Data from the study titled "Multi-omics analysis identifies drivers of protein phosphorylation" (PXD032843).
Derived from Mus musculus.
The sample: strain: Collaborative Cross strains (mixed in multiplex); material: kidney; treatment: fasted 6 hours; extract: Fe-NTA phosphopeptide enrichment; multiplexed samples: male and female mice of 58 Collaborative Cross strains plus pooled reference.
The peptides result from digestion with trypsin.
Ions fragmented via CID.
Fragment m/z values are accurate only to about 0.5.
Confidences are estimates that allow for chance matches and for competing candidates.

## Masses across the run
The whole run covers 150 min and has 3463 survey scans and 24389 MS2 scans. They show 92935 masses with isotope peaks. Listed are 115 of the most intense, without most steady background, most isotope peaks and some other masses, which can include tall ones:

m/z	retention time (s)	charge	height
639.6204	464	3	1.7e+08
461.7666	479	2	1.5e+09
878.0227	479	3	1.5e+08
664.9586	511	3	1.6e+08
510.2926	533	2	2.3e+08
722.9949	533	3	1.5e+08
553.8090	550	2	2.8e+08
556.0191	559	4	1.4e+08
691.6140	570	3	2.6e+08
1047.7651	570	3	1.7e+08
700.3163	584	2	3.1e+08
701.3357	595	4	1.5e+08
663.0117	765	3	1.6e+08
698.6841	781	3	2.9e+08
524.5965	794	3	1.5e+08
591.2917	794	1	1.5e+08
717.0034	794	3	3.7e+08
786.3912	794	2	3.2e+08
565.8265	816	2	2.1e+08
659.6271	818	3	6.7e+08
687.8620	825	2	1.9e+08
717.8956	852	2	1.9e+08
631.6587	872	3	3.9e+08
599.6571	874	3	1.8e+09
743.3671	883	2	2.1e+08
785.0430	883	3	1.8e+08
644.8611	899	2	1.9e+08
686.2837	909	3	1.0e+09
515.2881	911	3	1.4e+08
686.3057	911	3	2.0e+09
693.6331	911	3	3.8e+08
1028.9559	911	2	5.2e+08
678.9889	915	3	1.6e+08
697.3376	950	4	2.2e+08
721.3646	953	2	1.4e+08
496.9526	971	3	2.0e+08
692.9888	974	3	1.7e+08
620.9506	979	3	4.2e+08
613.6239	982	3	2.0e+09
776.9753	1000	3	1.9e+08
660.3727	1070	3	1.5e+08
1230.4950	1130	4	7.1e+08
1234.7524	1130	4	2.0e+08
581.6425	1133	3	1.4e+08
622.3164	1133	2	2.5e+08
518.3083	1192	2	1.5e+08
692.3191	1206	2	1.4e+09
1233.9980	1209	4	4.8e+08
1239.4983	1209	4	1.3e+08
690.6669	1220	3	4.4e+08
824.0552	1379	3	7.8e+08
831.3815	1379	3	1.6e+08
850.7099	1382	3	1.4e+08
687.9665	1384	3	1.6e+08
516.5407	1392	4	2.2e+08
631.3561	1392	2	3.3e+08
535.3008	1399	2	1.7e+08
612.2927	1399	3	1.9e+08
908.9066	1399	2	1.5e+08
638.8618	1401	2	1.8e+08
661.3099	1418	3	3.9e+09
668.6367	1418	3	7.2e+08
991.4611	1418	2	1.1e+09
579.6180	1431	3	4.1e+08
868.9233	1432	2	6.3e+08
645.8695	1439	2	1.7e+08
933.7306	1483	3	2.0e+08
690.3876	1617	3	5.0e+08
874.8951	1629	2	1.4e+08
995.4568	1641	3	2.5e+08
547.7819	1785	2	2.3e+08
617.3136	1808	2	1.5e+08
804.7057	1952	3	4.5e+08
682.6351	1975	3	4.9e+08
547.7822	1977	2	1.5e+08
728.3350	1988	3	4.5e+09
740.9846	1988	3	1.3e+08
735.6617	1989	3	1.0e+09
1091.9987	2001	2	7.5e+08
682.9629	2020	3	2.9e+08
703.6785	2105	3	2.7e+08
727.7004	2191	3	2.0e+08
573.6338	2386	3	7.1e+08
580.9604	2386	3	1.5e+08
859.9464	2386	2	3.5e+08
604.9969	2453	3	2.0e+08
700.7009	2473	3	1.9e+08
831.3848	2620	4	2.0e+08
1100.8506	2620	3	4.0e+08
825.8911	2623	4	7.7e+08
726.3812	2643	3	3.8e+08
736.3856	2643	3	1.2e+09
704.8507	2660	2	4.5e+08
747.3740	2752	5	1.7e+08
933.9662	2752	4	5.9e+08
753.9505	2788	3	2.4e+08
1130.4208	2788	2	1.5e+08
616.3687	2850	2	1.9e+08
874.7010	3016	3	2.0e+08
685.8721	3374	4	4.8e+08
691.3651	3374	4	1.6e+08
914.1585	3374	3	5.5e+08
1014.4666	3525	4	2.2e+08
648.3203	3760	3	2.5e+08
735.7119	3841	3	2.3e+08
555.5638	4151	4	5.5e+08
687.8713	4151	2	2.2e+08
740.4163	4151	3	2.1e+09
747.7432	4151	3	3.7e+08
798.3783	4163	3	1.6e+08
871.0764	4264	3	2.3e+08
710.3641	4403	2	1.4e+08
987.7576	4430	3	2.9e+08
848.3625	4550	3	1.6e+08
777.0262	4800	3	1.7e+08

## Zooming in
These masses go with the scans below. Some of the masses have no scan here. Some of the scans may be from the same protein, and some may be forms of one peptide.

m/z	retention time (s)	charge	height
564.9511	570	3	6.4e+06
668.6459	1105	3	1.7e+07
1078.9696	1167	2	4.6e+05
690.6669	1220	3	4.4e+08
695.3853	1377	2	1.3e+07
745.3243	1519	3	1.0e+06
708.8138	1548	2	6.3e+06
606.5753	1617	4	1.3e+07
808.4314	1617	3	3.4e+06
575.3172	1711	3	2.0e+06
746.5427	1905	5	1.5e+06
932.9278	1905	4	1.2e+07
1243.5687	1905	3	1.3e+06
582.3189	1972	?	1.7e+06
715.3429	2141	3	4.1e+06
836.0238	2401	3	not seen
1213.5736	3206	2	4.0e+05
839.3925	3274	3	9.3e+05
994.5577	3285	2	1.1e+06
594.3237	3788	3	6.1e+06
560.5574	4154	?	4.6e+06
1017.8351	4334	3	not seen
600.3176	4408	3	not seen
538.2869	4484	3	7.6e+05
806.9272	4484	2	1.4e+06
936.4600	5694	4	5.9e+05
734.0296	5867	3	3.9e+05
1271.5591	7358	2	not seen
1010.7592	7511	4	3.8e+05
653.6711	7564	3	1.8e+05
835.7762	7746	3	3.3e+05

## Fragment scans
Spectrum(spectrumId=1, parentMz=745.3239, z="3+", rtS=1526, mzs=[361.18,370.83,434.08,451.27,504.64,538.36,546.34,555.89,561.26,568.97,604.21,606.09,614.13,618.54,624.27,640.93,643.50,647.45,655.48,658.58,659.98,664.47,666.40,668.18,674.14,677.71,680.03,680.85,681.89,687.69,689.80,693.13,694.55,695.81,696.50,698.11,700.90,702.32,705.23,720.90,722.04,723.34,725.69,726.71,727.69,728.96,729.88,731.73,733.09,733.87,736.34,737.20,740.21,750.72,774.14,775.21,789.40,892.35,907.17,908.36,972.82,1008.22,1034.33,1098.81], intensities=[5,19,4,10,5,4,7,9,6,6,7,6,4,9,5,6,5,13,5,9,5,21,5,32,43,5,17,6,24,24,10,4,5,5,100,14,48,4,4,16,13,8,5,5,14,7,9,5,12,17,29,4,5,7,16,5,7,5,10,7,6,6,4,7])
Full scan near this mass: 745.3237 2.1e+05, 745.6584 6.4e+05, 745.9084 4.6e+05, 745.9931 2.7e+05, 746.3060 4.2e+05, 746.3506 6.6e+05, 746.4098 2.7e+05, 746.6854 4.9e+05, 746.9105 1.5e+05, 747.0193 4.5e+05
Peak labels:
m/z 361.18: y2 +WR
m/z 546.34: y5 +GGA
m/z 370.83: y7²⁺ +PP
m/z 907.17: y8 +S(ph)
m/z 568.97: y10²⁺ +QT
m/z 681.89: y12²⁺ +PE
m/z 561.26: b4
m/z 618.54: b5 +G
m/z 664.47: b11²⁺
m/z 723.34: y7-NH3
Candidate peptides: {"(tmtpro)-GGAAGSS(ph)PEQTS(ph)PPGGAWR": "high, 85%", "(tmtpro)-GGAAGS(ph)SPEQTS(ph)PPGGAWR": "very low, 10%"}
Too few site-determining ions to place the modification firmly.
Source protein: non-specific serine/threonine protein kinase (Mapkapk2, A0A4P3APB9)

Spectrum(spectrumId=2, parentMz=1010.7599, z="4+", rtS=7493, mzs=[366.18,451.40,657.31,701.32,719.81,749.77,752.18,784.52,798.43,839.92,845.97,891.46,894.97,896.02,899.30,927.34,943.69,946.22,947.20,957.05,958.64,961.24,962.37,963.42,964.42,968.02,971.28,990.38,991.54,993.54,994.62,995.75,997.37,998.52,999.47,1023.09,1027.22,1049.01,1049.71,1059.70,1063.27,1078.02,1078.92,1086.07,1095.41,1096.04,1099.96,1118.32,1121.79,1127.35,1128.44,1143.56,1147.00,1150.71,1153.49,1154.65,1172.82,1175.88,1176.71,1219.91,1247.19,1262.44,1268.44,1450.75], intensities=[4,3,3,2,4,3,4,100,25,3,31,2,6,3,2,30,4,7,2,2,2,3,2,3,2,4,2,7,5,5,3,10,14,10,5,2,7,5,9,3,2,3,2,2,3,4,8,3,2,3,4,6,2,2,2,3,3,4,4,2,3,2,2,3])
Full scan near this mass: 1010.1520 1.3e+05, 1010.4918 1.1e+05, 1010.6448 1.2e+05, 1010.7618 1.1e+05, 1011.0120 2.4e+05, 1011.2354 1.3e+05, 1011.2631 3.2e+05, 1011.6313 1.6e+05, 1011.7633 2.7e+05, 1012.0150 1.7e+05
Peak labels:
m/z 451.40: y1 +K(tmtpro)
m/z 1059.70: y6
m/z 1127.35: y18²⁺
m/z 1175.88: y19²⁺ +P
m/z 784.52: y19³⁺
m/z 997.37: b9
m/z 1262.44: b12 +PPA
m/z 798.43: b8-H3PO4
m/z 899.30: b9-H3PO4
m/z 998.52: b9 isotope
Candidate peptides: {"(ac)-M(ox)LSGS(ph)PGQTPPAPFPSPPPPAPAQPPPPFPQFHVK(tmtpro)": "moderate, 70%", "(ac)-M(ox)LS(ph)GSPGQTPPAPFPSPPPPAPAQPPPPFPQFHVK(tmtpro)": "very low, 10%", "(ac)-M(ox)LSGSPGQT(ph)PPAPFPSPPPPAPAQPPPPFPQFHVK(tmtpro)": "very low, 5%"}
Too few site-determining ions to place the modification firmly.
Source protein: non-specific serine/threonine protein kinase (Mapkapk2, A0A4P3APB9)

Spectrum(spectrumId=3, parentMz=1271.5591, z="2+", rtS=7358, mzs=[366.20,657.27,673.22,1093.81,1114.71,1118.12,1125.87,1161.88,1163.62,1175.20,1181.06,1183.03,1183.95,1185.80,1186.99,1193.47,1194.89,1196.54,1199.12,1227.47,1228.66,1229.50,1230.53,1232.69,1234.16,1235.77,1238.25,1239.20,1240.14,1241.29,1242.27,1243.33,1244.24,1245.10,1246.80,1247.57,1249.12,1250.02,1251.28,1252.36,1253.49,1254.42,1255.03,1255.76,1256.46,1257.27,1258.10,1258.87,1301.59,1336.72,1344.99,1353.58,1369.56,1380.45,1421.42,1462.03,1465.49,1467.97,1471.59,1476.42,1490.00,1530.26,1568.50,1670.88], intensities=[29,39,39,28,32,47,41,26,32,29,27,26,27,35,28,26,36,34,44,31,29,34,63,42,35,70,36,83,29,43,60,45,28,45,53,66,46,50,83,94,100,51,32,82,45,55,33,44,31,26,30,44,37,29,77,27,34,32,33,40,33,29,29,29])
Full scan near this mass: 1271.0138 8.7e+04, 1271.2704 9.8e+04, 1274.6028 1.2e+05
Peak labels: nothing assigned
Candidate peptides: unidentified

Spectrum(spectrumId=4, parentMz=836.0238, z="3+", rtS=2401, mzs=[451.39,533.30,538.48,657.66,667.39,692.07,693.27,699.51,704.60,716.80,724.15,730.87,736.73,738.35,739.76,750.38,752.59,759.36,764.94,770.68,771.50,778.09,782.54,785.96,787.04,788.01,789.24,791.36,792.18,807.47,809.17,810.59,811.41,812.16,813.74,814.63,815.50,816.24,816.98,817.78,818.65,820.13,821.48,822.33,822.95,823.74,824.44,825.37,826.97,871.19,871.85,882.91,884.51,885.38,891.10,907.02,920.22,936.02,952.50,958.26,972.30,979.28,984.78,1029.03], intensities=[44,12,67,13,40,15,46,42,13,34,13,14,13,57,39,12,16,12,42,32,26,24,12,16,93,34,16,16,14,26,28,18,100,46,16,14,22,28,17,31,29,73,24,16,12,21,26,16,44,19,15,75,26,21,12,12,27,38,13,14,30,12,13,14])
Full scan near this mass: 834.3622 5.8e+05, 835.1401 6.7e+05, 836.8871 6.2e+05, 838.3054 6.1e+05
Peak labels:
m/z 451.39: y1 +K(tmtpro)
m/z 538.48: y2 +S
m/z 667.39: y3 +E
m/z 738.35: y4 +A
m/z 533.30: b2 +(tmtpro)-DL
m/z 693.27: b3 +C(cam)
m/z 820.13: b11²⁺
m/z 984.78: b14²⁺ +EAE
m/z 811.41: b11-H2O²⁺
m/z 936.02: b14-H3PO4²⁺
Candidate peptides: {"(tmtpro)-DLC(cam)PS(ph)EAES(ph)DAEAESK(tmtpro)": "high, 90%"}
Source protein: T-box transcription factor TBX3 (Tbx3, P70324)

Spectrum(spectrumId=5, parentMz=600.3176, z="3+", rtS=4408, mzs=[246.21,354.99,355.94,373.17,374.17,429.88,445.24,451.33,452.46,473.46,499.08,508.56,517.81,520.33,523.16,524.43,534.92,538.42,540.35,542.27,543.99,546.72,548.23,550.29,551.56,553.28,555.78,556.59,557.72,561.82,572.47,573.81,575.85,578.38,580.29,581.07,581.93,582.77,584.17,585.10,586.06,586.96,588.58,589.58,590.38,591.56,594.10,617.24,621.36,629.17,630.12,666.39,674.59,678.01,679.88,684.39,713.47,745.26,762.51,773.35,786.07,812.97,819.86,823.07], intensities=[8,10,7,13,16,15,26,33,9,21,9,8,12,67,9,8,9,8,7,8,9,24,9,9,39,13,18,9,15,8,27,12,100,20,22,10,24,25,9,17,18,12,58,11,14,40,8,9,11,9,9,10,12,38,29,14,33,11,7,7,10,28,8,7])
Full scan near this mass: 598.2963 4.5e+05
Peak labels:
m/z 246.21: y2 +AR
m/z 374.17: y3 +Q
m/z 445.24: y4 +A
m/z 473.46: b6²⁺
m/z 621.36: b8²⁺ +S(ph)E
m/z 678.01: b9²⁺ +L
m/z 713.47: b10²⁺ +A
m/z 812.97: b12²⁺ +QA
m/z 540.35: y5-H2O
m/z 572.47: b8-H3PO4²⁺
Candidate peptides: {"(tmtpro)-QLQALSS(ph)ELAQAR": "low, 60%", "(tmtpro)-QLQALS(ph)SELAQAR": "very low, 30%"}
Too few site-determining ions to place the modification firmly.
Source protein: Radixin (Rdx, P26043)

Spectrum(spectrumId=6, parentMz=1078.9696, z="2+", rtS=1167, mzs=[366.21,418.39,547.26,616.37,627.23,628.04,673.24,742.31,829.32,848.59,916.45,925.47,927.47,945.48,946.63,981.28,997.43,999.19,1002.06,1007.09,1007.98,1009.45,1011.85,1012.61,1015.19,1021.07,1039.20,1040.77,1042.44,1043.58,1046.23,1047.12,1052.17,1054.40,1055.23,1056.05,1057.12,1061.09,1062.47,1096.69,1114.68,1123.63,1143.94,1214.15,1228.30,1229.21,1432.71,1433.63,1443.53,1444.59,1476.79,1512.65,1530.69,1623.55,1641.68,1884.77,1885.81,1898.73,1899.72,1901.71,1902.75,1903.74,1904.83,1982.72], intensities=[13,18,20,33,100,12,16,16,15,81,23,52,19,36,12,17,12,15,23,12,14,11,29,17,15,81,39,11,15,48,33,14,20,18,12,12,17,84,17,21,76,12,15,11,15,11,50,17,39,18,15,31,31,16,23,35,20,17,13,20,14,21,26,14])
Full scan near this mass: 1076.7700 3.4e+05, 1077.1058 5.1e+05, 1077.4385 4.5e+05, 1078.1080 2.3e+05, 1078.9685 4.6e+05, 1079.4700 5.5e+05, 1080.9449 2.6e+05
Peak labels:
m/z 627.23: y5
m/z 742.31: y6 +D
m/z 829.32: y7 +S
m/z 916.45: y8 +S
m/z 1114.68: y10 +PT
m/z 1228.30: y11 +N
m/z 1443.53: y14 +GGT
m/z 418.39: b1 +(tmtpro)-L
m/z 547.26: b2 +E
m/z 1043.58: b7
m/z 1530.69: b12
m/z 1982.72: b16
m/z 1512.65: y15-H3PO4
m/z 1641.68: y16-H3PO4
m/z 616.37: b3-H3PO4
m/z 673.24: b4-H3PO4
m/z 945.48: b7-H3PO4
m/z 1042.44: b8-H3PO4
m/z 1123.63: b8-NH3
m/z 1432.71: b12-H3PO4
m/z 1884.77: b16-H3PO4
m/z 628.04: y5 isotope
m/z 946.63: b7-H3PO4 isotope
m/z 1229.21: y11 isotope
m/z 1433.63: b12-H3PO4 isotope
m/z 1444.59: y14 isotope
m/z 1885.81: b16-H3PO4 isotope
Candidate peptides: {"(tmtpro)-LES(ph)GGTNPTSSDSYSDR": "high, 85%", "(tmtpro)-LESGGT(ph)NPTSSDSYSDR": "very low, 10%"}
Too few site-determining ions to place the modification firmly.
Source protein: Protein phosphatase 1 regulatory subunit 12B (Ppp1r12b, Q8BG95)

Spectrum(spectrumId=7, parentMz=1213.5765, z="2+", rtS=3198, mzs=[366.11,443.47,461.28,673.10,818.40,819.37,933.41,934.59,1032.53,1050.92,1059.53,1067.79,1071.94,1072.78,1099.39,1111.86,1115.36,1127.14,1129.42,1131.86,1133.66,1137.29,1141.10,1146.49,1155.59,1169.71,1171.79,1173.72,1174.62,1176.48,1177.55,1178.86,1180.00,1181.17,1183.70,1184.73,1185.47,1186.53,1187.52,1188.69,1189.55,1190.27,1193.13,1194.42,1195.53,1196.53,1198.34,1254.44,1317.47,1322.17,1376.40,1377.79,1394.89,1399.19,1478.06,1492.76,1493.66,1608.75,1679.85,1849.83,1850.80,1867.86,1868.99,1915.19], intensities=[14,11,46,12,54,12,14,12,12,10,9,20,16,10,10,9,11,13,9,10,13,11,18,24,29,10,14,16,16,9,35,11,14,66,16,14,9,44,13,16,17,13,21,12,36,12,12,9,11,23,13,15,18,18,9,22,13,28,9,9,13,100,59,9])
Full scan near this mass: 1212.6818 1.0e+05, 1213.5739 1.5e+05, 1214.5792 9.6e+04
Peak labels:
m/z 818.40: y8
m/z 933.41: y9 +D
m/z 1867.86: y19
m/z 1608.75: b13
m/z 1679.85: b14 +A
m/z 1849.83: y19-H2O
m/z 1850.80: y19-NH3
m/z 461.28: b2-H3PO4
m/z 1032.53: y10 or b7-H2O
m/z 1376.40: y14 or b11-H2O
m/z 819.37: y8 isotope
m/z 1868.99: y19 isotope
Candidate peptides: {"(tmtpro)-SS(ph)PPPLSGASEVDAGELGSER": "moderate, 80%", "(tmtpro)-S(ph)SPPPLSGASEVDAGELGSER": "very low, 5%", "(tmtpro)-SSPPPLS(ph)GASEVDAGELGSER": "very low, 5%"}
Too few site-determining ions to place the modification firmly.
Source protein: Protein C-mannosyl-transferase DPY19L1 (Dpy19l1, A6X919)

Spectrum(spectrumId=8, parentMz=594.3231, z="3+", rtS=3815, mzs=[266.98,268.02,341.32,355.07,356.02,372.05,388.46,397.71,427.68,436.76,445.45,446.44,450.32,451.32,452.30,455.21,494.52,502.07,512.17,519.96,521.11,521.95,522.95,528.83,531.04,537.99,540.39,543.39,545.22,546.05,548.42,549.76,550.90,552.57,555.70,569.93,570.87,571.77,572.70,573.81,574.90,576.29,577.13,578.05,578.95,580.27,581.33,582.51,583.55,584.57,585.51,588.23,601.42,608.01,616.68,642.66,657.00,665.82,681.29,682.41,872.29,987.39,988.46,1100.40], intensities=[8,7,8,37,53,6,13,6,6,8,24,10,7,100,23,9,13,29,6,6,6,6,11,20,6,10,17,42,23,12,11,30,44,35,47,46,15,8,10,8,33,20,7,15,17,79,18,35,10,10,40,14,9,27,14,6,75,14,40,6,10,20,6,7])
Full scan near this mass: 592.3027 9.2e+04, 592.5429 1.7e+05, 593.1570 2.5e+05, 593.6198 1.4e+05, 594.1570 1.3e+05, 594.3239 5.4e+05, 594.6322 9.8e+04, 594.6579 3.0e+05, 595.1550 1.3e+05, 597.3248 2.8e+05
Peak labels:
m/z 451.32: y1 +K(tmtpro)
m/z 580.27: y2 +E
m/z 681.29: y3 +T
m/z 341.32: y3²⁺
m/z 397.71: y4²⁺ +L
m/z 455.21: y5²⁺ +D
m/z 555.70: y7²⁺ +TV
m/z 872.29: b5
m/z 436.76: b5²⁺
m/z 987.39: b6 +D
m/z 494.52: b6²⁺
m/z 1100.40: b7 +L
m/z 550.90: b7²⁺
m/z 601.42: b8²⁺ +T
m/z 665.82: b9²⁺ +E
m/z 427.68: b5-H2O²⁺
m/z 445.45: b6-H3PO4²⁺
m/z 502.07: b7-H3PO4²⁺
m/z 552.57: b8-H3PO4²⁺
m/z 616.68: b9-H3PO4²⁺
m/z 657.00: b9-H2O²⁺
m/z 452.30: y1 isotope
m/z 581.33: y2 isotope
m/z 682.41: y3 isotope
m/z 988.46: b6 isotope
Candidate peptides: {"(tmtpro)-SIS(ph)TVDLTEK(tmtpro)": "low, 50%", "(tmtpro)-S(ph)ISTVDLTEK(tmtpro)": "very low, 30%", "(tmtpro)-SIST(ph)VDLTEK(tmtpro)": "very low, 20%"}
Too few site-determining ions to place the modification firmly.
Source protein: BAR/IMD domain-containing adapter protein 2-like 1 (Baiap2l1, Q9DBJ3)

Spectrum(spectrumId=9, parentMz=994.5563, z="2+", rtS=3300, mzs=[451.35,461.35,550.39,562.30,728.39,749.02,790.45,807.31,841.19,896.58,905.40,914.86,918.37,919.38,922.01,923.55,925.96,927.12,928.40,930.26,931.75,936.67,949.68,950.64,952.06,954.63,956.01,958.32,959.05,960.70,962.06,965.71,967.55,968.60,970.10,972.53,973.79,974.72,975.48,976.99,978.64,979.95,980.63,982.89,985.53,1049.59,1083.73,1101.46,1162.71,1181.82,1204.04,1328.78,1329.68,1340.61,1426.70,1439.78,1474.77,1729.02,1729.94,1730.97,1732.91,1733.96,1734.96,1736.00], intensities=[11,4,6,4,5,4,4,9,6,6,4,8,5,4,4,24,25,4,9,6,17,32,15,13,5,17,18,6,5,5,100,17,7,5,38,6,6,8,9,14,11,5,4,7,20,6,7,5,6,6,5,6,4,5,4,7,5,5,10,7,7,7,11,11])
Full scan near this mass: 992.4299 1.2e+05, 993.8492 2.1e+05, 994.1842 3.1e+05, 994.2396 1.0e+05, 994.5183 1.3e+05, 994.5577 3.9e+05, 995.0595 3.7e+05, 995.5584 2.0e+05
Peak labels:
m/z 451.35: y1 +K(tmtpro)
m/z 550.39: y2 +V
m/z 807.31: y4 +QE
m/z 936.67: y5 +E
m/z 1049.59: y6 +L
m/z 1162.71: y7 +L
m/z 1426.70: y9 +PS(ph)
m/z 461.35: b1 +(tmtpro)-R
m/z 562.30: b2 +T
m/z 1181.82: b7
m/z 790.45: y4-NH3
m/z 1328.78: y9-H3PO4
m/z 728.39: b4-H3PO4
m/z 954.63: b6-H3PO4
m/z 1083.73: b7-H3PO4
m/z 1340.61: b9-H3PO4
m/z 1439.78: b10-H3PO4
m/z 985.53: p-H2O²⁺
Candidate peptides: {"(tmtpro)-RTPS(ph)LLEQEVK(tmtpro)": "high, 95%"}
Source protein: Solute carrier family 2, facilitated glucose transporter member 4 (Slc2a4, P14142)

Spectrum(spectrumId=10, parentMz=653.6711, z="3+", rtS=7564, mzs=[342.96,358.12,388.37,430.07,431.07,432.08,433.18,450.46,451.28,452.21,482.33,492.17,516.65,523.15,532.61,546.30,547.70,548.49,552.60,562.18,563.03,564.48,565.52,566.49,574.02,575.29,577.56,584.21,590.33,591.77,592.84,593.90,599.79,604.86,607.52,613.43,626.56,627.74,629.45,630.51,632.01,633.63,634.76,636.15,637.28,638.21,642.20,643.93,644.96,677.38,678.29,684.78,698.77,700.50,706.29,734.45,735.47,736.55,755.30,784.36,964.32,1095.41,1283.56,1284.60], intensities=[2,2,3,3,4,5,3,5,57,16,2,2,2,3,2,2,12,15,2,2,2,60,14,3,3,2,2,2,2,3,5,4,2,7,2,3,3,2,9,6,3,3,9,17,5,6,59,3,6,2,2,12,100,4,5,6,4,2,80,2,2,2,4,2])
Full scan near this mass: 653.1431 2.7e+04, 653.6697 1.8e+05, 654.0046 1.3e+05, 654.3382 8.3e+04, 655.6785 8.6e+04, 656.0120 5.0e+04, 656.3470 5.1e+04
Peak labels:
m/z 451.28: y1 +K(tmtpro)
m/z 564.48: y2 +L
m/z 734.45: y4 +GI
m/z 591.77: y8²⁺
m/z 482.33: b6²⁺
m/z 547.70: b7²⁺ +M
m/z 642.20: b9²⁺ +MG
m/z 698.77: b10²⁺ +I
m/z 755.30: b11²⁺ +L
m/z 592.84: b9-H3PO4²⁺
m/z 452.21: y1 isotope
m/z 565.52: y2 isotope
Candidate peptides: {"(tmtpro)-AS(ph)SFADMMGILK(tmtpro)": "low, 55%", "(tmtpro)-ASS(ph)FADMMGILK(tmtpro)": "low, 40%"}
Too few site-determining ions to place the modification firmly.
Source protein: Mitochondrial fission regulator 1-like (Mtfr1l, Q9CWE0)

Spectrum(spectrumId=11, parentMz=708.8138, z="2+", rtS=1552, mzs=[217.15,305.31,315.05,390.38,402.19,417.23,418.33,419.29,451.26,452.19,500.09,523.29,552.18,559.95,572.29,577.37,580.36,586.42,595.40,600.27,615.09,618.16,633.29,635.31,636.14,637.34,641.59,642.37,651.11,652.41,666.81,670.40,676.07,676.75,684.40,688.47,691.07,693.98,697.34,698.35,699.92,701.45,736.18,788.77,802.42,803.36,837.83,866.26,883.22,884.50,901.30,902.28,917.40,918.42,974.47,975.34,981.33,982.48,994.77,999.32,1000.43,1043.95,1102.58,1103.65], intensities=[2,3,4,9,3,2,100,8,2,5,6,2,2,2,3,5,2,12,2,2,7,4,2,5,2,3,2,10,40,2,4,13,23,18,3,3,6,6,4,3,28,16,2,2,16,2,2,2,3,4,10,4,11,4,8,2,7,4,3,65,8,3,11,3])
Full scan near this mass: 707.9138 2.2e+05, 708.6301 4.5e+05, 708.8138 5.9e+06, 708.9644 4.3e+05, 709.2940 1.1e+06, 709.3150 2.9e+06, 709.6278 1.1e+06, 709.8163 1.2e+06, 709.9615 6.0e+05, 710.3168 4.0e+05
Peak labels:
m/z 315.05: y2 +S(ph)E
m/z 500.09: y4 +GQ
m/z 615.09: y5 +D
m/z 999.32: y9
m/z 418.33: b1 +(tmtpro)-L
m/z 572.29: b3 +PG
m/z 701.45: b4 +E
m/z 802.42: b5 +T
m/z 917.40: b6 +D
m/z 974.47: b7 +G
m/z 1102.58: b8 +Q
m/z 217.15: y2-H3PO4
m/z 402.19: y4-H3PO4
m/z 618.16: y6-H3PO4
m/z 901.30: y9-H3PO4
m/z 981.33: y9-H2O
m/z 684.40: b4-NH3
m/z 390.38: a1
m/z 699.92: p-H2O²⁺
m/z 419.29: b1 isotope
m/z 803.36: b5 isotope
m/z 918.42: b6 isotope
m/z 975.34: b7 isotope
m/z 982.48: y9-H2O isotope
m/z 1000.43: y9 isotope
m/z 1103.65: b8 isotope
Candidate peptides: {"(tmtpro)-LPGETDGQS(ph)E": "very high, 99%"}
Source protein: Lysophospholipase-like protein 1 (Lyplal1, Q3UFF7)

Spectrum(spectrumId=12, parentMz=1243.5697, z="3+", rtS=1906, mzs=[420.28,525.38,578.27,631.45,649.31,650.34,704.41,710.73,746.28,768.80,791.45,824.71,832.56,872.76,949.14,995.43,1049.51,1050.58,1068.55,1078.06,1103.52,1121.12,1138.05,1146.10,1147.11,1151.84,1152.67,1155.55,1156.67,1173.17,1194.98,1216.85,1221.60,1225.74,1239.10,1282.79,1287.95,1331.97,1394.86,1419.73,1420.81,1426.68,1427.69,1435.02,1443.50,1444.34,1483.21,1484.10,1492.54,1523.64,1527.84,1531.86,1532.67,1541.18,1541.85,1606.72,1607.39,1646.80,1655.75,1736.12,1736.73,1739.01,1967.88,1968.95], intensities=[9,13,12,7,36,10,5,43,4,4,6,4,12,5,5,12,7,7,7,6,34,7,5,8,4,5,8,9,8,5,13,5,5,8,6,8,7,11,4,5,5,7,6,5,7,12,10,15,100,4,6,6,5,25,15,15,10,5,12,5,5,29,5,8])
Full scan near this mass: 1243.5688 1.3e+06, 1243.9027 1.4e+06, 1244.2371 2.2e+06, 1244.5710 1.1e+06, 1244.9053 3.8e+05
Peak labels:
m/z 704.41: y3 +PRK(tmtpro)
m/z 791.45: y4 +S
m/z 1049.51: y6 +EE
m/z 525.38: y6²⁺
m/z 1103.52: y16²⁺
m/z 1151.84: y17²⁺ +P
m/z 1492.54: y24²⁺
m/z 420.28: b1 +(tmtpro)-D
m/z 578.27: b3 +GT
m/z 649.31: b4 +A
m/z 746.28: b5 +P
m/z 1068.55: b8 +PPQ
m/z 1155.55: b9 +S
m/z 1426.68: b12 +PSS
m/z 1523.64: b13 +P
m/z 1967.88: b18
m/z 1419.73: y9-H3PO4
m/z 710.73: y9-H3PO4²⁺
m/z 832.56: y11-H3PO4²⁺
m/z 1483.21: y24-H2O²⁺
m/z 1606.72: y28-H3PO4²⁺
m/z 1050.58: b8-H2O
m/z 1331.97: b23-H2O²⁺ or b23-NH3²⁺
m/z 650.34: b4 isotope
m/z 1427.69: b12 isotope
m/z 1968.95: b18 isotope
Candidate peptides: {"(tmtpro)-DGTAPPPQSPSSPGSGQDEDWS(ph)DEESPRK(tmtpro)": "high, 95%"}
Source protein: Protein kinase C and casein kinase II substrate protein 3 (Pacsin3, Q99JB8)

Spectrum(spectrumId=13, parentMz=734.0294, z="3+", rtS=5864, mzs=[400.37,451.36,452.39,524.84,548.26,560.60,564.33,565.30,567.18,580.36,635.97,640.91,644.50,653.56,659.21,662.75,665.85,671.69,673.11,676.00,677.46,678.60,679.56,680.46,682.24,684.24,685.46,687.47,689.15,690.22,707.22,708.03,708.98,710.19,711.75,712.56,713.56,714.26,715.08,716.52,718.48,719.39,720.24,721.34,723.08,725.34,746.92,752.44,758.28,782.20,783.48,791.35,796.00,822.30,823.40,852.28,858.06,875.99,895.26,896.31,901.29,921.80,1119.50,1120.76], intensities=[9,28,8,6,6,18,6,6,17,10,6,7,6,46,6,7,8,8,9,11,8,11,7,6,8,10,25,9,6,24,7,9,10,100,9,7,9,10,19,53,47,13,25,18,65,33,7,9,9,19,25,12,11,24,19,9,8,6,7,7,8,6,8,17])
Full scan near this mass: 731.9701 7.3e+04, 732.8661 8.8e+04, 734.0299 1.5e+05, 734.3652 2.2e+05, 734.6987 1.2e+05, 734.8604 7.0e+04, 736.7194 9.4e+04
Peak labels:
m/z 400.37: y3 +PQR
m/z 567.18: y4 +S(ph)
m/z 782.20: y6 +SQ
m/z 895.26: y7 +L
m/z 690.22: y11²⁺
m/z 725.34: y12²⁺ +A
m/z 822.30: b5
m/z 1119.50: b8 +PEA
m/z 560.60: b8²⁺
m/z 653.56: b9²⁺ +W
m/z 710.19: b10²⁺ +L
m/z 684.24: y6-H3PO4
m/z 640.91: y11-H3PO4²⁺
m/z 901.29: b13²⁺ or b6-H2O
Candidate peptides: {"(tmtpro)-FIGEAPEAWLSQS(ph)PQR": "very high, 98%"}
Source protein: PDZ domain-containing protein 2 (Pdzd2, E9Q1M1)

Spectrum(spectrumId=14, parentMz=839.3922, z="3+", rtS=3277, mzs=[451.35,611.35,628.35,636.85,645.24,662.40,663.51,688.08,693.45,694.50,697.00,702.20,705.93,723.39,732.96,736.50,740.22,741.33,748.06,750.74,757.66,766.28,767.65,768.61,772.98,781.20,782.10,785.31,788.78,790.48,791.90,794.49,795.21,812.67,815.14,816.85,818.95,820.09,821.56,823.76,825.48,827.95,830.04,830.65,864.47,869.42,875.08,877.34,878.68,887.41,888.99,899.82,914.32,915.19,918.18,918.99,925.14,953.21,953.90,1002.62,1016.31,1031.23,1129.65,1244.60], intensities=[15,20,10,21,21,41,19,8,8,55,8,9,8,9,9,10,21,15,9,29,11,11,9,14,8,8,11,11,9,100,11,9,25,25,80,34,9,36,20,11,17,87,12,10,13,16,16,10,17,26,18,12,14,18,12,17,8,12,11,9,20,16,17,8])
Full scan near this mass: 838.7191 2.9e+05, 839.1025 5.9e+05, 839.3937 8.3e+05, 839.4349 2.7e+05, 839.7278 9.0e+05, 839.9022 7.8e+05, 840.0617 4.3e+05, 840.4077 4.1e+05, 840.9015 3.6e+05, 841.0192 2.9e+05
Peak labels:
m/z 451.35: y1 +K(tmtpro)
m/z 611.35: y2 +C(cam)
m/z 740.22: y3 +E
m/z 887.41: y4 +F
m/z 1016.31: y5 +E
m/z 1129.65: y6 +I
m/z 1244.60: y7 +D
m/z 662.40: y13³⁺
m/z 636.85: b8²⁺
m/z 694.50: b9²⁺ +D
m/z 815.14: b11²⁺ +IE
m/z 888.99: b12²⁺ +F
m/z 869.42: y4-H2O
m/z 790.48: y10-H2O²⁺
m/z 645.24: b9-H3PO4²⁺
m/z 750.74: b10²⁺ or y10-H3PO4²⁺
Candidate peptides: {"(tmtpro)-NIYSHS(ph)GEDIEFEC(cam)K(tmtpro)": "low, 50%", "(tmtpro)-NIYS(ph)HSGEDIEFEC(cam)K(tmtpro)": "low, 40%", "(tmtpro)-NIY(ph)SHSGEDIEFEC(cam)K(tmtpro)": "very low, 10%"}
Too few site-determining ions to place the modification firmly.
Source protein: Complement factor H-related protein C (Cfhr4, Q0KHD3)

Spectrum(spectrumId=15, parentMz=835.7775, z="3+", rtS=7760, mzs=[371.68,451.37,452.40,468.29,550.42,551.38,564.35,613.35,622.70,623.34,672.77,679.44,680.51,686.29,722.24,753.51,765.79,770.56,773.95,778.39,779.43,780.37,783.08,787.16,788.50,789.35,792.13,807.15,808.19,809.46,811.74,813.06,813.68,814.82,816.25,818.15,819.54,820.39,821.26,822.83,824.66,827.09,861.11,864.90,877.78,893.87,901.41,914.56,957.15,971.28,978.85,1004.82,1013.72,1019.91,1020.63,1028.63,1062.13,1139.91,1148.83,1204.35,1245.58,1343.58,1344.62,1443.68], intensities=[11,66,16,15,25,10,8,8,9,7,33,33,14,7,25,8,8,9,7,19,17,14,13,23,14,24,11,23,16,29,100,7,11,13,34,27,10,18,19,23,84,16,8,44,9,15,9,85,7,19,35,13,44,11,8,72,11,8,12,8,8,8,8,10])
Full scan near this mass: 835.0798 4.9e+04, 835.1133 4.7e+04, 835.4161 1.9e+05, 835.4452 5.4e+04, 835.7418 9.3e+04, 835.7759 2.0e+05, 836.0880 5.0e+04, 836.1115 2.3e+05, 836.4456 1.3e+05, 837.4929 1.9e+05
Peak labels:
m/z 451.37: y1 +K(tmtpro)
m/z 550.42: y2 +V
m/z 679.44: y3 +E
m/z 778.39: y4 +V
m/z 901.41: b5
m/z 1343.58: b9
m/z 722.24: b10²⁺ +V
m/z 978.85: b15²⁺
m/z 1245.58: b9-H3PO4
m/z 622.70: b8²⁺ or y9-H2O²⁺
m/z 672.77: b9²⁺ or b10-H3PO4²⁺
m/z 864.90: b13²⁺ or b14-H3PO4²⁺
m/z 452.40: y1 isotope
m/z 551.38: y2 isotope
m/z 680.51: y3 isotope
Candidate peptides: {"(tmtpro)-MS(ph)INAEDVVVGDLVEVK(tmtpro)": "very high, 99%"}
Source protein: Sodium/potassium-transporting ATPase subunit alpha-1 (Atp1a1, Q8VDN2)

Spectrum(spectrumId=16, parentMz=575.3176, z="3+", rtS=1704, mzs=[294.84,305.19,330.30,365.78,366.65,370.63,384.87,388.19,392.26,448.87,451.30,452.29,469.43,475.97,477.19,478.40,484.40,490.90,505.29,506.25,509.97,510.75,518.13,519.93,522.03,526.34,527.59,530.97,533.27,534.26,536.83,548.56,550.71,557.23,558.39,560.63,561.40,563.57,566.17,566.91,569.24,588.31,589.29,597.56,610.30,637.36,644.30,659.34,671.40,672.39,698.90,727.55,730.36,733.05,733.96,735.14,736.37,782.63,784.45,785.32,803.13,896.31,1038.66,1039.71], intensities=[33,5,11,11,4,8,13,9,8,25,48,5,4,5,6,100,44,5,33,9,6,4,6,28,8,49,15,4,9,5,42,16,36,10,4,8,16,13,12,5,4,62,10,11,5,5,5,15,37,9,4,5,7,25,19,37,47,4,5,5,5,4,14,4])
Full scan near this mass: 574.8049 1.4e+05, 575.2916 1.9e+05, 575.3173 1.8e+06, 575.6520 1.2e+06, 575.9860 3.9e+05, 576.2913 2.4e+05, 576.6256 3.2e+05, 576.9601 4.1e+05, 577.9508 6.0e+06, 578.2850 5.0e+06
Peak labels:
m/z 451.30: y1 +K(tmtpro)
m/z 588.31: y2 +H
m/z 294.84: y2²⁺
m/z 659.34: y3 +A
m/z 330.30: y3²⁺
m/z 730.36: y4 +A
m/z 365.78: y4²⁺
m/z 478.40: y6²⁺ +PQ
m/z 610.30: y8²⁺ +PS(ph)
m/z 392.26: b1 +(tmtpro)-S
m/z 505.29: b2 +L
m/z 533.27: b7²⁺
m/z 637.36: b9²⁺ +AH
m/z 671.40: b4-H3PO4
m/z 384.87: b5-H3PO4²⁺
m/z 448.87: b6-H3PO4²⁺
m/z 484.40: b7-H3PO4²⁺
m/z 1038.66: b8-H3PO4
m/z 519.93: b8-H3PO4²⁺
m/z 452.29: y1 isotope
m/z 506.25: b2 isotope
m/z 589.29: y2 isotope
m/z 672.39: b4-H3PO4 isotope
m/z 1039.71: b8-H3PO4 isotope
Candidate peptides: {"(tmtpro)-SLPS(ph)PQAAHK(tmtpro)": "very high, 99%"}
Source protein: PDZ domain-containing protein 2 (Pdzd2, E9Q1M1)

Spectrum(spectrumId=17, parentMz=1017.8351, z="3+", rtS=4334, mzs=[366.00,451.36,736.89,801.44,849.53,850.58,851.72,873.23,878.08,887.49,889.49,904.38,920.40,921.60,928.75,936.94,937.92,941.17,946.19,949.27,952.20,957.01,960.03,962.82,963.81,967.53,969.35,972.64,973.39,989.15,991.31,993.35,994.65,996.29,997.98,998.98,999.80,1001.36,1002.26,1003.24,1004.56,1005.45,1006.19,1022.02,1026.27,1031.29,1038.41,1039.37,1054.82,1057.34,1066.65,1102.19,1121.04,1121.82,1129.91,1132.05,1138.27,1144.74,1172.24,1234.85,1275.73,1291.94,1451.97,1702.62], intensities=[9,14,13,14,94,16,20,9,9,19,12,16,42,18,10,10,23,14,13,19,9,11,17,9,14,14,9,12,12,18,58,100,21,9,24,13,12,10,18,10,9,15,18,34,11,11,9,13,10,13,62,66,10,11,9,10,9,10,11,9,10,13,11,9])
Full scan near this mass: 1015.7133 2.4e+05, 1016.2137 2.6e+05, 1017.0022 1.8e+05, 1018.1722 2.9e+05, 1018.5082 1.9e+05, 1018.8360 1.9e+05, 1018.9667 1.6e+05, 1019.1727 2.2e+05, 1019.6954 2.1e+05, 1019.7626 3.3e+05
Peak labels:
m/z 451.36: y1 +K(tmtpro)
m/z 849.53: y5
m/z 920.40: y6 +A
m/z 991.31: y7 +A
m/z 1026.27: y18²⁺
m/z 1001.36: b6
m/z 1702.62: b13
m/z 851.72: b13²⁺
m/z 887.49: b14²⁺ +A
m/z 937.92: b15²⁺ +T
m/z 1031.29: b17²⁺ +SV
m/z 1066.65: b18²⁺ +A
m/z 1102.19: b19²⁺ +A
m/z 1022.02: b17-H2O²⁺
m/z 1057.34: b18-H2O²⁺
m/z 850.58: y5 isotope
m/z 921.60: y6 isotope
Candidate peptides: {"(tmtpro)-GDS(ph)EEVSGAEEEVATSVAAPTTVK(tmtpro)": "low, 55%", "(tmtpro)-GDSEEVS(ph)GAEEEVATSVAAPTTVK(tmtpro)": "very low, 35%"}
Too few site-determining ions to place the modification firmly.
Source protein: Sal-like protein 2 (Sall2, Q9QX96)

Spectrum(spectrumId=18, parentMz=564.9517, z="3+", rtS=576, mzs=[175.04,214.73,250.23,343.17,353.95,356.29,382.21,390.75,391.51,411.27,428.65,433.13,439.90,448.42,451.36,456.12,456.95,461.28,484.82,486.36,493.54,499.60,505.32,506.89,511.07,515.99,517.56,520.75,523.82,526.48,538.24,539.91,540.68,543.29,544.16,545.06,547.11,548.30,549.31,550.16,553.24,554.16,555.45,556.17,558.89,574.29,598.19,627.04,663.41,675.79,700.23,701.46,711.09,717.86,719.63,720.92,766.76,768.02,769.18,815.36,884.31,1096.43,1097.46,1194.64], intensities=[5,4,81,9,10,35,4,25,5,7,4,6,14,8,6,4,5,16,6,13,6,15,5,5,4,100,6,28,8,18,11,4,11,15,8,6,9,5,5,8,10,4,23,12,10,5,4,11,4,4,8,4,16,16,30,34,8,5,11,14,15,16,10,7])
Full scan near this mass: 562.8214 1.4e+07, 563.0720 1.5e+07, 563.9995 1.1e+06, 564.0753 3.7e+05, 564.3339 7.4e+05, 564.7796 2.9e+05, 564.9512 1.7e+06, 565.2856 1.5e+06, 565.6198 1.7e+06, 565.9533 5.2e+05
Peak labels:
m/z 175.04: y1 +R
m/z 214.73: y3²⁺ +PR
m/z 250.23: y4²⁺ +A
m/z 356.29: y6²⁺ +PD
m/z 439.90: y7²⁺ +S(ph)
m/z 461.28: b2 +(tmtpro)-GV
m/z 700.23: b5 +APA
m/z 815.36: b6 +D
m/z 540.68: b8²⁺ +S(ph)P
m/z 1194.64: b9 +D
m/z 411.27: y3-NH3
m/z 390.75: y7-H3PO4²⁺
m/z 448.42: y8-H3PO4²⁺
m/z 523.82: y9-H2O²⁺
m/z 884.31: b7-H3PO4
m/z 1096.43: b9-H3PO4
m/z 433.13: a2
m/z 711.09: b12-H3PO4²⁺ or y6
m/z 558.89: p-H2O³⁺
m/z 1097.46: b9-H3PO4 isotope
Candidate peptides: {"(tmtpro)-GVAPADS(ph)PDAPRR": "very high, 99%"}
Source protein: Ankyrin repeat and IBR domain-containing protein 1 (Ankib1, Q6ZPS6)

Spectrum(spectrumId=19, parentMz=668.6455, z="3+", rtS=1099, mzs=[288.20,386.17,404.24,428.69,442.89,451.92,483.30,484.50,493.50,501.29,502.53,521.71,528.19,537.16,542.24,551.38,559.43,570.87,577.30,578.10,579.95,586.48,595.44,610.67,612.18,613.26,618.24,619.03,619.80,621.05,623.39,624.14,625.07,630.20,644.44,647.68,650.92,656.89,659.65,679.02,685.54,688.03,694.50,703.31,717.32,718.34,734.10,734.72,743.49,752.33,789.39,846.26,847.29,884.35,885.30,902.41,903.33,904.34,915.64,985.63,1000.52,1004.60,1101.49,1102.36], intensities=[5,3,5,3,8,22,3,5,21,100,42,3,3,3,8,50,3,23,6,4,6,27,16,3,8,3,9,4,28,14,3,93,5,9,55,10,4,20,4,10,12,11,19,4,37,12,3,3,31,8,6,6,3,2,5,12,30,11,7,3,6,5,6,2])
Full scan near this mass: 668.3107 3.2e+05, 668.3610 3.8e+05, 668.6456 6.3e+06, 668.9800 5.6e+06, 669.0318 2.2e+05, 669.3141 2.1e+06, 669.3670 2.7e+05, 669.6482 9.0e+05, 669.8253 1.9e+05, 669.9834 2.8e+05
Peak labels:
m/z 501.29: y4
m/z 630.20: y5 +E
m/z 717.32: y6 +S
m/z 846.26: y7 +E
m/z 903.33: y8 +G
m/z 1004.60: y9 +T
m/z 559.43: y10²⁺ +L
m/z 743.49: y13²⁺ +NS(ph)S
m/z 1000.52: b6
m/z 1101.49: b7 +T
m/z 551.38: b7²⁺
m/z 579.95: b8²⁺ +G
m/z 644.44: b9²⁺ +E
m/z 688.03: b10²⁺ +S
m/z 386.17: y3-H2O
m/z 483.30: y4-H2O
m/z 694.50: y13-H3PO4²⁺
m/z 789.39: b5-H3PO4
m/z 902.41: b6-H3PO4
m/z 570.87: b8-H2O²⁺
m/z 595.44: b9-H3PO4²⁺
m/z 679.02: b10-H2O²⁺
m/z 703.31: b11-H3PO4²⁺
m/z 451.92: b6-H3PO4²⁺ or y8²⁺
m/z 752.33: b11²⁺ or b12-H3PO4²⁺
m/z 718.34: y6 isotope
m/z 847.29: y7 isotope
m/z 904.34: y8 isotope
m/z 1102.36: b7 isotope
Candidate peptides: {"(tmtpro)-VDNS(ph)SLTGESEPQTR": "moderate, 70%", "(tmtpro)-VDNSS(ph)LTGESEPQTR": "very low, 30%"}
Too few site-determining ions to place the modification firmly.
Source protein: Sodium/potassium-transporting ATPase subunit alpha-1 (Atp1a1, Q8VDN2) (or a close relative)

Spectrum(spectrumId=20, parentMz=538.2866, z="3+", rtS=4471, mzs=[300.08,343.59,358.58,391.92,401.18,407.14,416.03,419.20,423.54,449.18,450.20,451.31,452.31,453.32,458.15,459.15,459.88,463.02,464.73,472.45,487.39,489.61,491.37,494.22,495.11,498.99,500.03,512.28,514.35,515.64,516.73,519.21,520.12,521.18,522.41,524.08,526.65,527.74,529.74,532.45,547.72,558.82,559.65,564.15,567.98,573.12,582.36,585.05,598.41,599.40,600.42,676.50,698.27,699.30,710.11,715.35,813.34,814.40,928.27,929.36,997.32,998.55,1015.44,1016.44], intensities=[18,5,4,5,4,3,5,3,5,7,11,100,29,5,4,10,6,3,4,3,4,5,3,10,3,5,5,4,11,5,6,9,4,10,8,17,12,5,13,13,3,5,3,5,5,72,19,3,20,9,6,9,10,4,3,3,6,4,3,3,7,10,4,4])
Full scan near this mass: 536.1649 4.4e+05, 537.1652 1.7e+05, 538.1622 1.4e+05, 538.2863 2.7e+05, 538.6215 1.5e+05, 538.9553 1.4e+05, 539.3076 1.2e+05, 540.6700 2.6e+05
Peak labels:
m/z 451.31: y1 +K(tmtpro)
m/z 598.41: y2 +F
m/z 698.27: b3 +(tmtpro)-S(ph)IL
m/z 813.34: b4 +D
m/z 1015.44: b6 +DS
m/z 487.39: b2-H3PO4
m/z 715.35: b4-H3PO4
m/z 459.15: b6-H3PO4²⁺
m/z 573.12: b7-H2O²⁺
m/z 532.45: p-H2O³⁺
m/z 452.31: y1 isotope
m/z 599.40: y2 isotope
m/z 699.30: b3 isotope
Candidate peptides: {"(tmtpro)-S(ph)ILDDSFK(tmtpro)": "very high, 99%"}
Source protein: Hephaestin (Heph, Q9Z0Z4)

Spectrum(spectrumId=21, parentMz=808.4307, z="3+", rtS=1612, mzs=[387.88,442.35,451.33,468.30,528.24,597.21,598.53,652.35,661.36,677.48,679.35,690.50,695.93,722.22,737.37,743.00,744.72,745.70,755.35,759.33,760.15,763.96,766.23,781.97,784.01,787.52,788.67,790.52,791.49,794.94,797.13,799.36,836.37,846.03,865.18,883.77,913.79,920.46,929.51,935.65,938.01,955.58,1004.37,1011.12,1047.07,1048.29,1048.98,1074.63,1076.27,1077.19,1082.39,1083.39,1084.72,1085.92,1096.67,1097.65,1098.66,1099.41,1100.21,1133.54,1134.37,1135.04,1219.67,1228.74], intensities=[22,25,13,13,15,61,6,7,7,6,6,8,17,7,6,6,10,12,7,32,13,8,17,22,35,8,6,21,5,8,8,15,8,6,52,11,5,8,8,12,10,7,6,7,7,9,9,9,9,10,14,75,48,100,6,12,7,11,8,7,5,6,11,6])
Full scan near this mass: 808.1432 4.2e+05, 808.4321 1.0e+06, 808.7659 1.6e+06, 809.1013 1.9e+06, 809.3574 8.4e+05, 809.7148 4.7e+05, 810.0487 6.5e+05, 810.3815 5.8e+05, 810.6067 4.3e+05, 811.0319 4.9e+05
Peak labels:
m/z 451.33: y1 +K(tmtpro)
m/z 883.77: y2 +K(tmtpro)
m/z 442.35: y2²⁺
m/z 661.36: y6²⁺
m/z 744.72: y7²⁺ +S(ph)
m/z 597.21: b2 +(tmtpro)-YE
m/z 836.37: b5 +PAA
m/z 935.65: b6 +V
m/z 695.93: y7-H3PO4²⁺
m/z 929.51: y12-H3PO4²⁺
m/z 1133.54: b8-H3PO4
m/z 722.22: b11-H3PO4²⁺
m/z 938.01: b12-H3PO4²⁺
m/z 468.30: b1 or b6²⁺
m/z 865.18: y11-H3PO4²⁺ or y10²⁺
m/z 1134.37: b8-H3PO4 isotope
Candidate peptides: {"(tmtpro)-YEPAAVS(ph)EHGDK(tmtpro)K(tmtpro)": "very high, 99%"}
Source protein: Sodium/potassium-transporting ATPase subunit alpha-1 (Atp1a1, Q8VDN2)

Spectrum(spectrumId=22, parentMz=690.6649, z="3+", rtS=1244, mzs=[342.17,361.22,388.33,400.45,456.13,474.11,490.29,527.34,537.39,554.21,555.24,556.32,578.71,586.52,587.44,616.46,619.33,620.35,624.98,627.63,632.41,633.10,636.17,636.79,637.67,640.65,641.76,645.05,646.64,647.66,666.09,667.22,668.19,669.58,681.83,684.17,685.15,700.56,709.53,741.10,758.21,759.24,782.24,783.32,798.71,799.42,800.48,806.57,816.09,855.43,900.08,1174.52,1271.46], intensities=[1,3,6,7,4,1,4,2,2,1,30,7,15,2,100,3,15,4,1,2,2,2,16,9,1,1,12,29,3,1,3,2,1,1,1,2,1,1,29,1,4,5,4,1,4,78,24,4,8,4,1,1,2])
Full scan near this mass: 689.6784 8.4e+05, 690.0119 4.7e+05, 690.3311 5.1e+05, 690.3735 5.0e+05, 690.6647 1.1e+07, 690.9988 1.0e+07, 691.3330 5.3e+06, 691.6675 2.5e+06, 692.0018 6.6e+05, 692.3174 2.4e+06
Peak labels:
m/z 361.22: y3 +GER
m/z 799.42: y7
m/z 400.45: y7²⁺
m/z 616.46: y8²⁺ +K(tmtpro)
m/z 645.05: y9²⁺ +G
m/z 709.53: y10²⁺ +E
m/z 759.24: y11²⁺ +V
m/z 816.09: y12²⁺ +N
m/z 782.24: b6
m/z 636.79: b8²⁺ +GK(tmtpro)
m/z 855.43: b12²⁺
m/z 342.17: b3-H3PO4
m/z 456.13: b4-H3PO4
m/z 555.24: b5-H3PO4
m/z 806.57: b12-H3PO4²⁺
m/z 587.44: b8-H3PO4²⁺ or y13³⁺
m/z 556.32: b5-H3PO4 isotope
m/z 783.32: b6 isotope
m/z 800.48: y7 isotope
Candidate peptides: {"(ac)-S(ph)TENVEGK(tmtpro)PNNLGER": "moderate, 65%", "(ac)-ST(ph)ENVEGK(tmtpro)PNNLGER": "very low, 35%"}
Too few site-determining ions to place the modification firmly.
Source protein: Isoform 2 of Electrogenic sodium bicarbonate cotransporter 1 (Slc4a4, O88343-2) (or a close relative)

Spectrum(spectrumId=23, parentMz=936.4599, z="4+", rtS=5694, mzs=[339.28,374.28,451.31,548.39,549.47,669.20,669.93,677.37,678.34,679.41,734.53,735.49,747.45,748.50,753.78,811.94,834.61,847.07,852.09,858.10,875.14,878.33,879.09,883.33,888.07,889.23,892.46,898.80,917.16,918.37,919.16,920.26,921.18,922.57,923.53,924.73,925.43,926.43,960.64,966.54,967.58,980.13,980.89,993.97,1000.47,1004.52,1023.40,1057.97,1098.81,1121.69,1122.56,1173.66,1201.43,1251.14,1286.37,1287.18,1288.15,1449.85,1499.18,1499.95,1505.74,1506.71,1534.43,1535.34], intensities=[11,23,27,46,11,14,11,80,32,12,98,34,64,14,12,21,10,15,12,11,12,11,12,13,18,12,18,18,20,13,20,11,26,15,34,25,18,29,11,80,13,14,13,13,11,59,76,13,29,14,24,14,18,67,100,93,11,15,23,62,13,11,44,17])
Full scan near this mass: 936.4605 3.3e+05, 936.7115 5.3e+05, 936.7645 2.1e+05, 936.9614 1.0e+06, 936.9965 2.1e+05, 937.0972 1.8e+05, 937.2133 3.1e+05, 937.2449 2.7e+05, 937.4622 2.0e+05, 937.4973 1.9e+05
Peak labels:
m/z 451.31: y1 +K(tmtpro)
m/z 677.37: y3 +PE
m/z 339.28: y3²⁺
m/z 734.53: y4 +G
m/z 883.33: y13²⁺
m/z 898.80: b13²⁺
m/z 1286.37: b19²⁺
m/z 1201.43: b17²⁺ or b18-H3PO4²⁺
m/z 678.34: y3 isotope
m/z 735.49: y4 isotope
Candidate peptides: {"(tmtpro)-ETTSHNSLTTPC(cam)YT(ph)PYYVAPEVLGPEK(tmtpro)": "very low, 15%", "(tmtpro)-ETTSHNS(ph)LTTPC(cam)YTPYYVAPEVLGPEK(tmtpro)": "very low, 15%", "(tmtpro)-ETTS(ph)HNSLTTPC(cam)YTPYYVAPEVLGPEK(tmtpro)": "very low, 15%", "(tmtpro)-ETTSHNSLTT(ph)PC(cam)YTPYYVAPEVLGPEK(tmtpro)": "very low, 10%"}
Too few site-determining ions to place the modification firmly.
Source protein: non-specific serine/threonine protein kinase (Mapkapk2, A0A4P3APB9), if the peptide is right

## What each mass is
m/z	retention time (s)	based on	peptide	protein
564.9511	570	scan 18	(tmtpro)-GVAPADS(ph)PDAPRR	Ankib1
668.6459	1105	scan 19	(tmtpro)-VDNS(ph)SLTGESEPQTR (site uncertain)	Atp1a1 (or a close relative)
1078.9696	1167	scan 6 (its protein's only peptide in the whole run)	(tmtpro)-LES(ph)GGTNPTSSDSYSDR (site uncertain)	Ppp1r12b (rests on one peptide)
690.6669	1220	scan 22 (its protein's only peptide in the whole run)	(ac)-S(ph)TENVEGK(tmtpro)PNNLGER (site uncertain)	Slc4a4 (or a close relative) (rests on one peptide)
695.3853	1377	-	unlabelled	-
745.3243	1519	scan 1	(tmtpro)-GGAAGSS(ph)PEQTS(ph)PPGGAWR (site uncertain)	Mapkapk2
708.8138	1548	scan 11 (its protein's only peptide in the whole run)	(tmtpro)-LPGETDGQS(ph)E	Lyplal1 (rests on one peptide)
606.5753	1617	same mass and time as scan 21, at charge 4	(tmtpro)-YEPAAVS(ph)EHGDK(tmtpro)K(tmtpro)	Atp1a1
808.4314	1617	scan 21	(tmtpro)-YEPAAVS(ph)EHGDK(tmtpro)K(tmtpro)	Atp1a1
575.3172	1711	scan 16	(tmtpro)-SLPS(ph)PQAAHK(tmtpro)	Pdzd2
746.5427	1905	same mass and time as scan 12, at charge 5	(tmtpro)-DGTAPPPQSPSSPGSGQDEDWS(ph)DEESPRK(tmtpro)	Pacsin3
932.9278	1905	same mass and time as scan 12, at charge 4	(tmtpro)-DGTAPPPQSPSSPGSGQDEDWS(ph)DEESPRK(tmtpro)	Pacsin3
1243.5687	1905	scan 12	(tmtpro)-DGTAPPPQSPSSPGSGQDEDWS(ph)DEESPRK(tmtpro)	Pacsin3
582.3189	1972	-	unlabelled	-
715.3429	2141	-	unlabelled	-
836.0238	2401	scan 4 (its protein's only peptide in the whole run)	(tmtpro)-DLC(cam)PS(ph)EAES(ph)DAEAESK(tmtpro)	Tbx3 (rests on one peptide)
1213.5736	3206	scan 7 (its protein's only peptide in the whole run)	(tmtpro)-SS(ph)PPPLSGASEVDAGELGSER (site uncertain)	Dpy19l1 (rests on one peptide)
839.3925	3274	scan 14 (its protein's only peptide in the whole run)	(tmtpro)-NIYSHS(ph)GEDIEFEC(cam)K(tmtpro) (site uncertain)	Cfhr4 (rests on one peptide)
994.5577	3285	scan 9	(tmtpro)-RTPS(ph)LLEQEVK(tmtpro)	Slc2a4
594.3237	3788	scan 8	(tmtpro)-SIS(ph)TVDLTEK(tmtpro) (site uncertain)	Baiap2l1
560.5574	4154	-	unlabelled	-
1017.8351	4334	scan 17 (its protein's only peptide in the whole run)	(tmtpro)-GDS(ph)EEVSGAEEEVATSVAAPTTVK(tmtpro) (site uncertain)	Sall2 (rests on one peptide)
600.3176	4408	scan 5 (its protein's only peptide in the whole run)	(tmtpro)-QLQALSS(ph)ELAQAR (site uncertain)	Rdx (rests on one peptide)
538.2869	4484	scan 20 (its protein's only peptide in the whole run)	(tmtpro)-S(ph)ILDDSFK(tmtpro)	Heph (rests on one peptide)
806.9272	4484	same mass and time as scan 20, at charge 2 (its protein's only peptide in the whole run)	(tmtpro)-S(ph)ILDDSFK(tmtpro)	Heph (rests on one peptide)
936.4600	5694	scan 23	(tmtpro)-ETTSHNSLTTPC(cam)YT(ph)PYYVAPEVLGPEK(tmtpro) (only a guess)	Mapkapk2, if the peptide is right
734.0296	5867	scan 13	(tmtpro)-FIGEAPEAWLSQS(ph)PQR	Pdzd2
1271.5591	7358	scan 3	unlabelled	-
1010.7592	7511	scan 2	(ac)-M(ox)LSGS(ph)PGQTPPAPFPSPPPPAPAQPPPPFPQFHVK(tmtpro) (site uncertain)	Mapkapk2
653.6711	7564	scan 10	(tmtpro)-AS(ph)SFADMMGILK(tmtpro) (site uncertain)	Mtfr1l
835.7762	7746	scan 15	(tmtpro)-MS(ph)INAEDVVVGDLVEVK(tmtpro)	Atp1a1

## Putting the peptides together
- Scans 1 and 2: 2 peptides of non-specific serine/threonine protein kinase (Mapkapk2, A0A4P3APB9). These scans cover residues 6-24 and 48-82 of its 433 residues. Scan 23 may belong here too.
- Scans 13 and 16: 2 peptides of PDZ domain-containing protein 2 (Pdzd2, E9Q1M1). These scans cover residues 1407-1422 and 1864-1873 of its 2796 residues.
- Scans 15, 19 and 21: 3 peptides of Sodium/potassium-transporting ATPase subunit alpha-1 (Atp1a1, Q8VDN2). These scans cover residues 10-22, 178-194 and 213-227 of its 1023 residues. 1 of the peptides could also come from a close relative.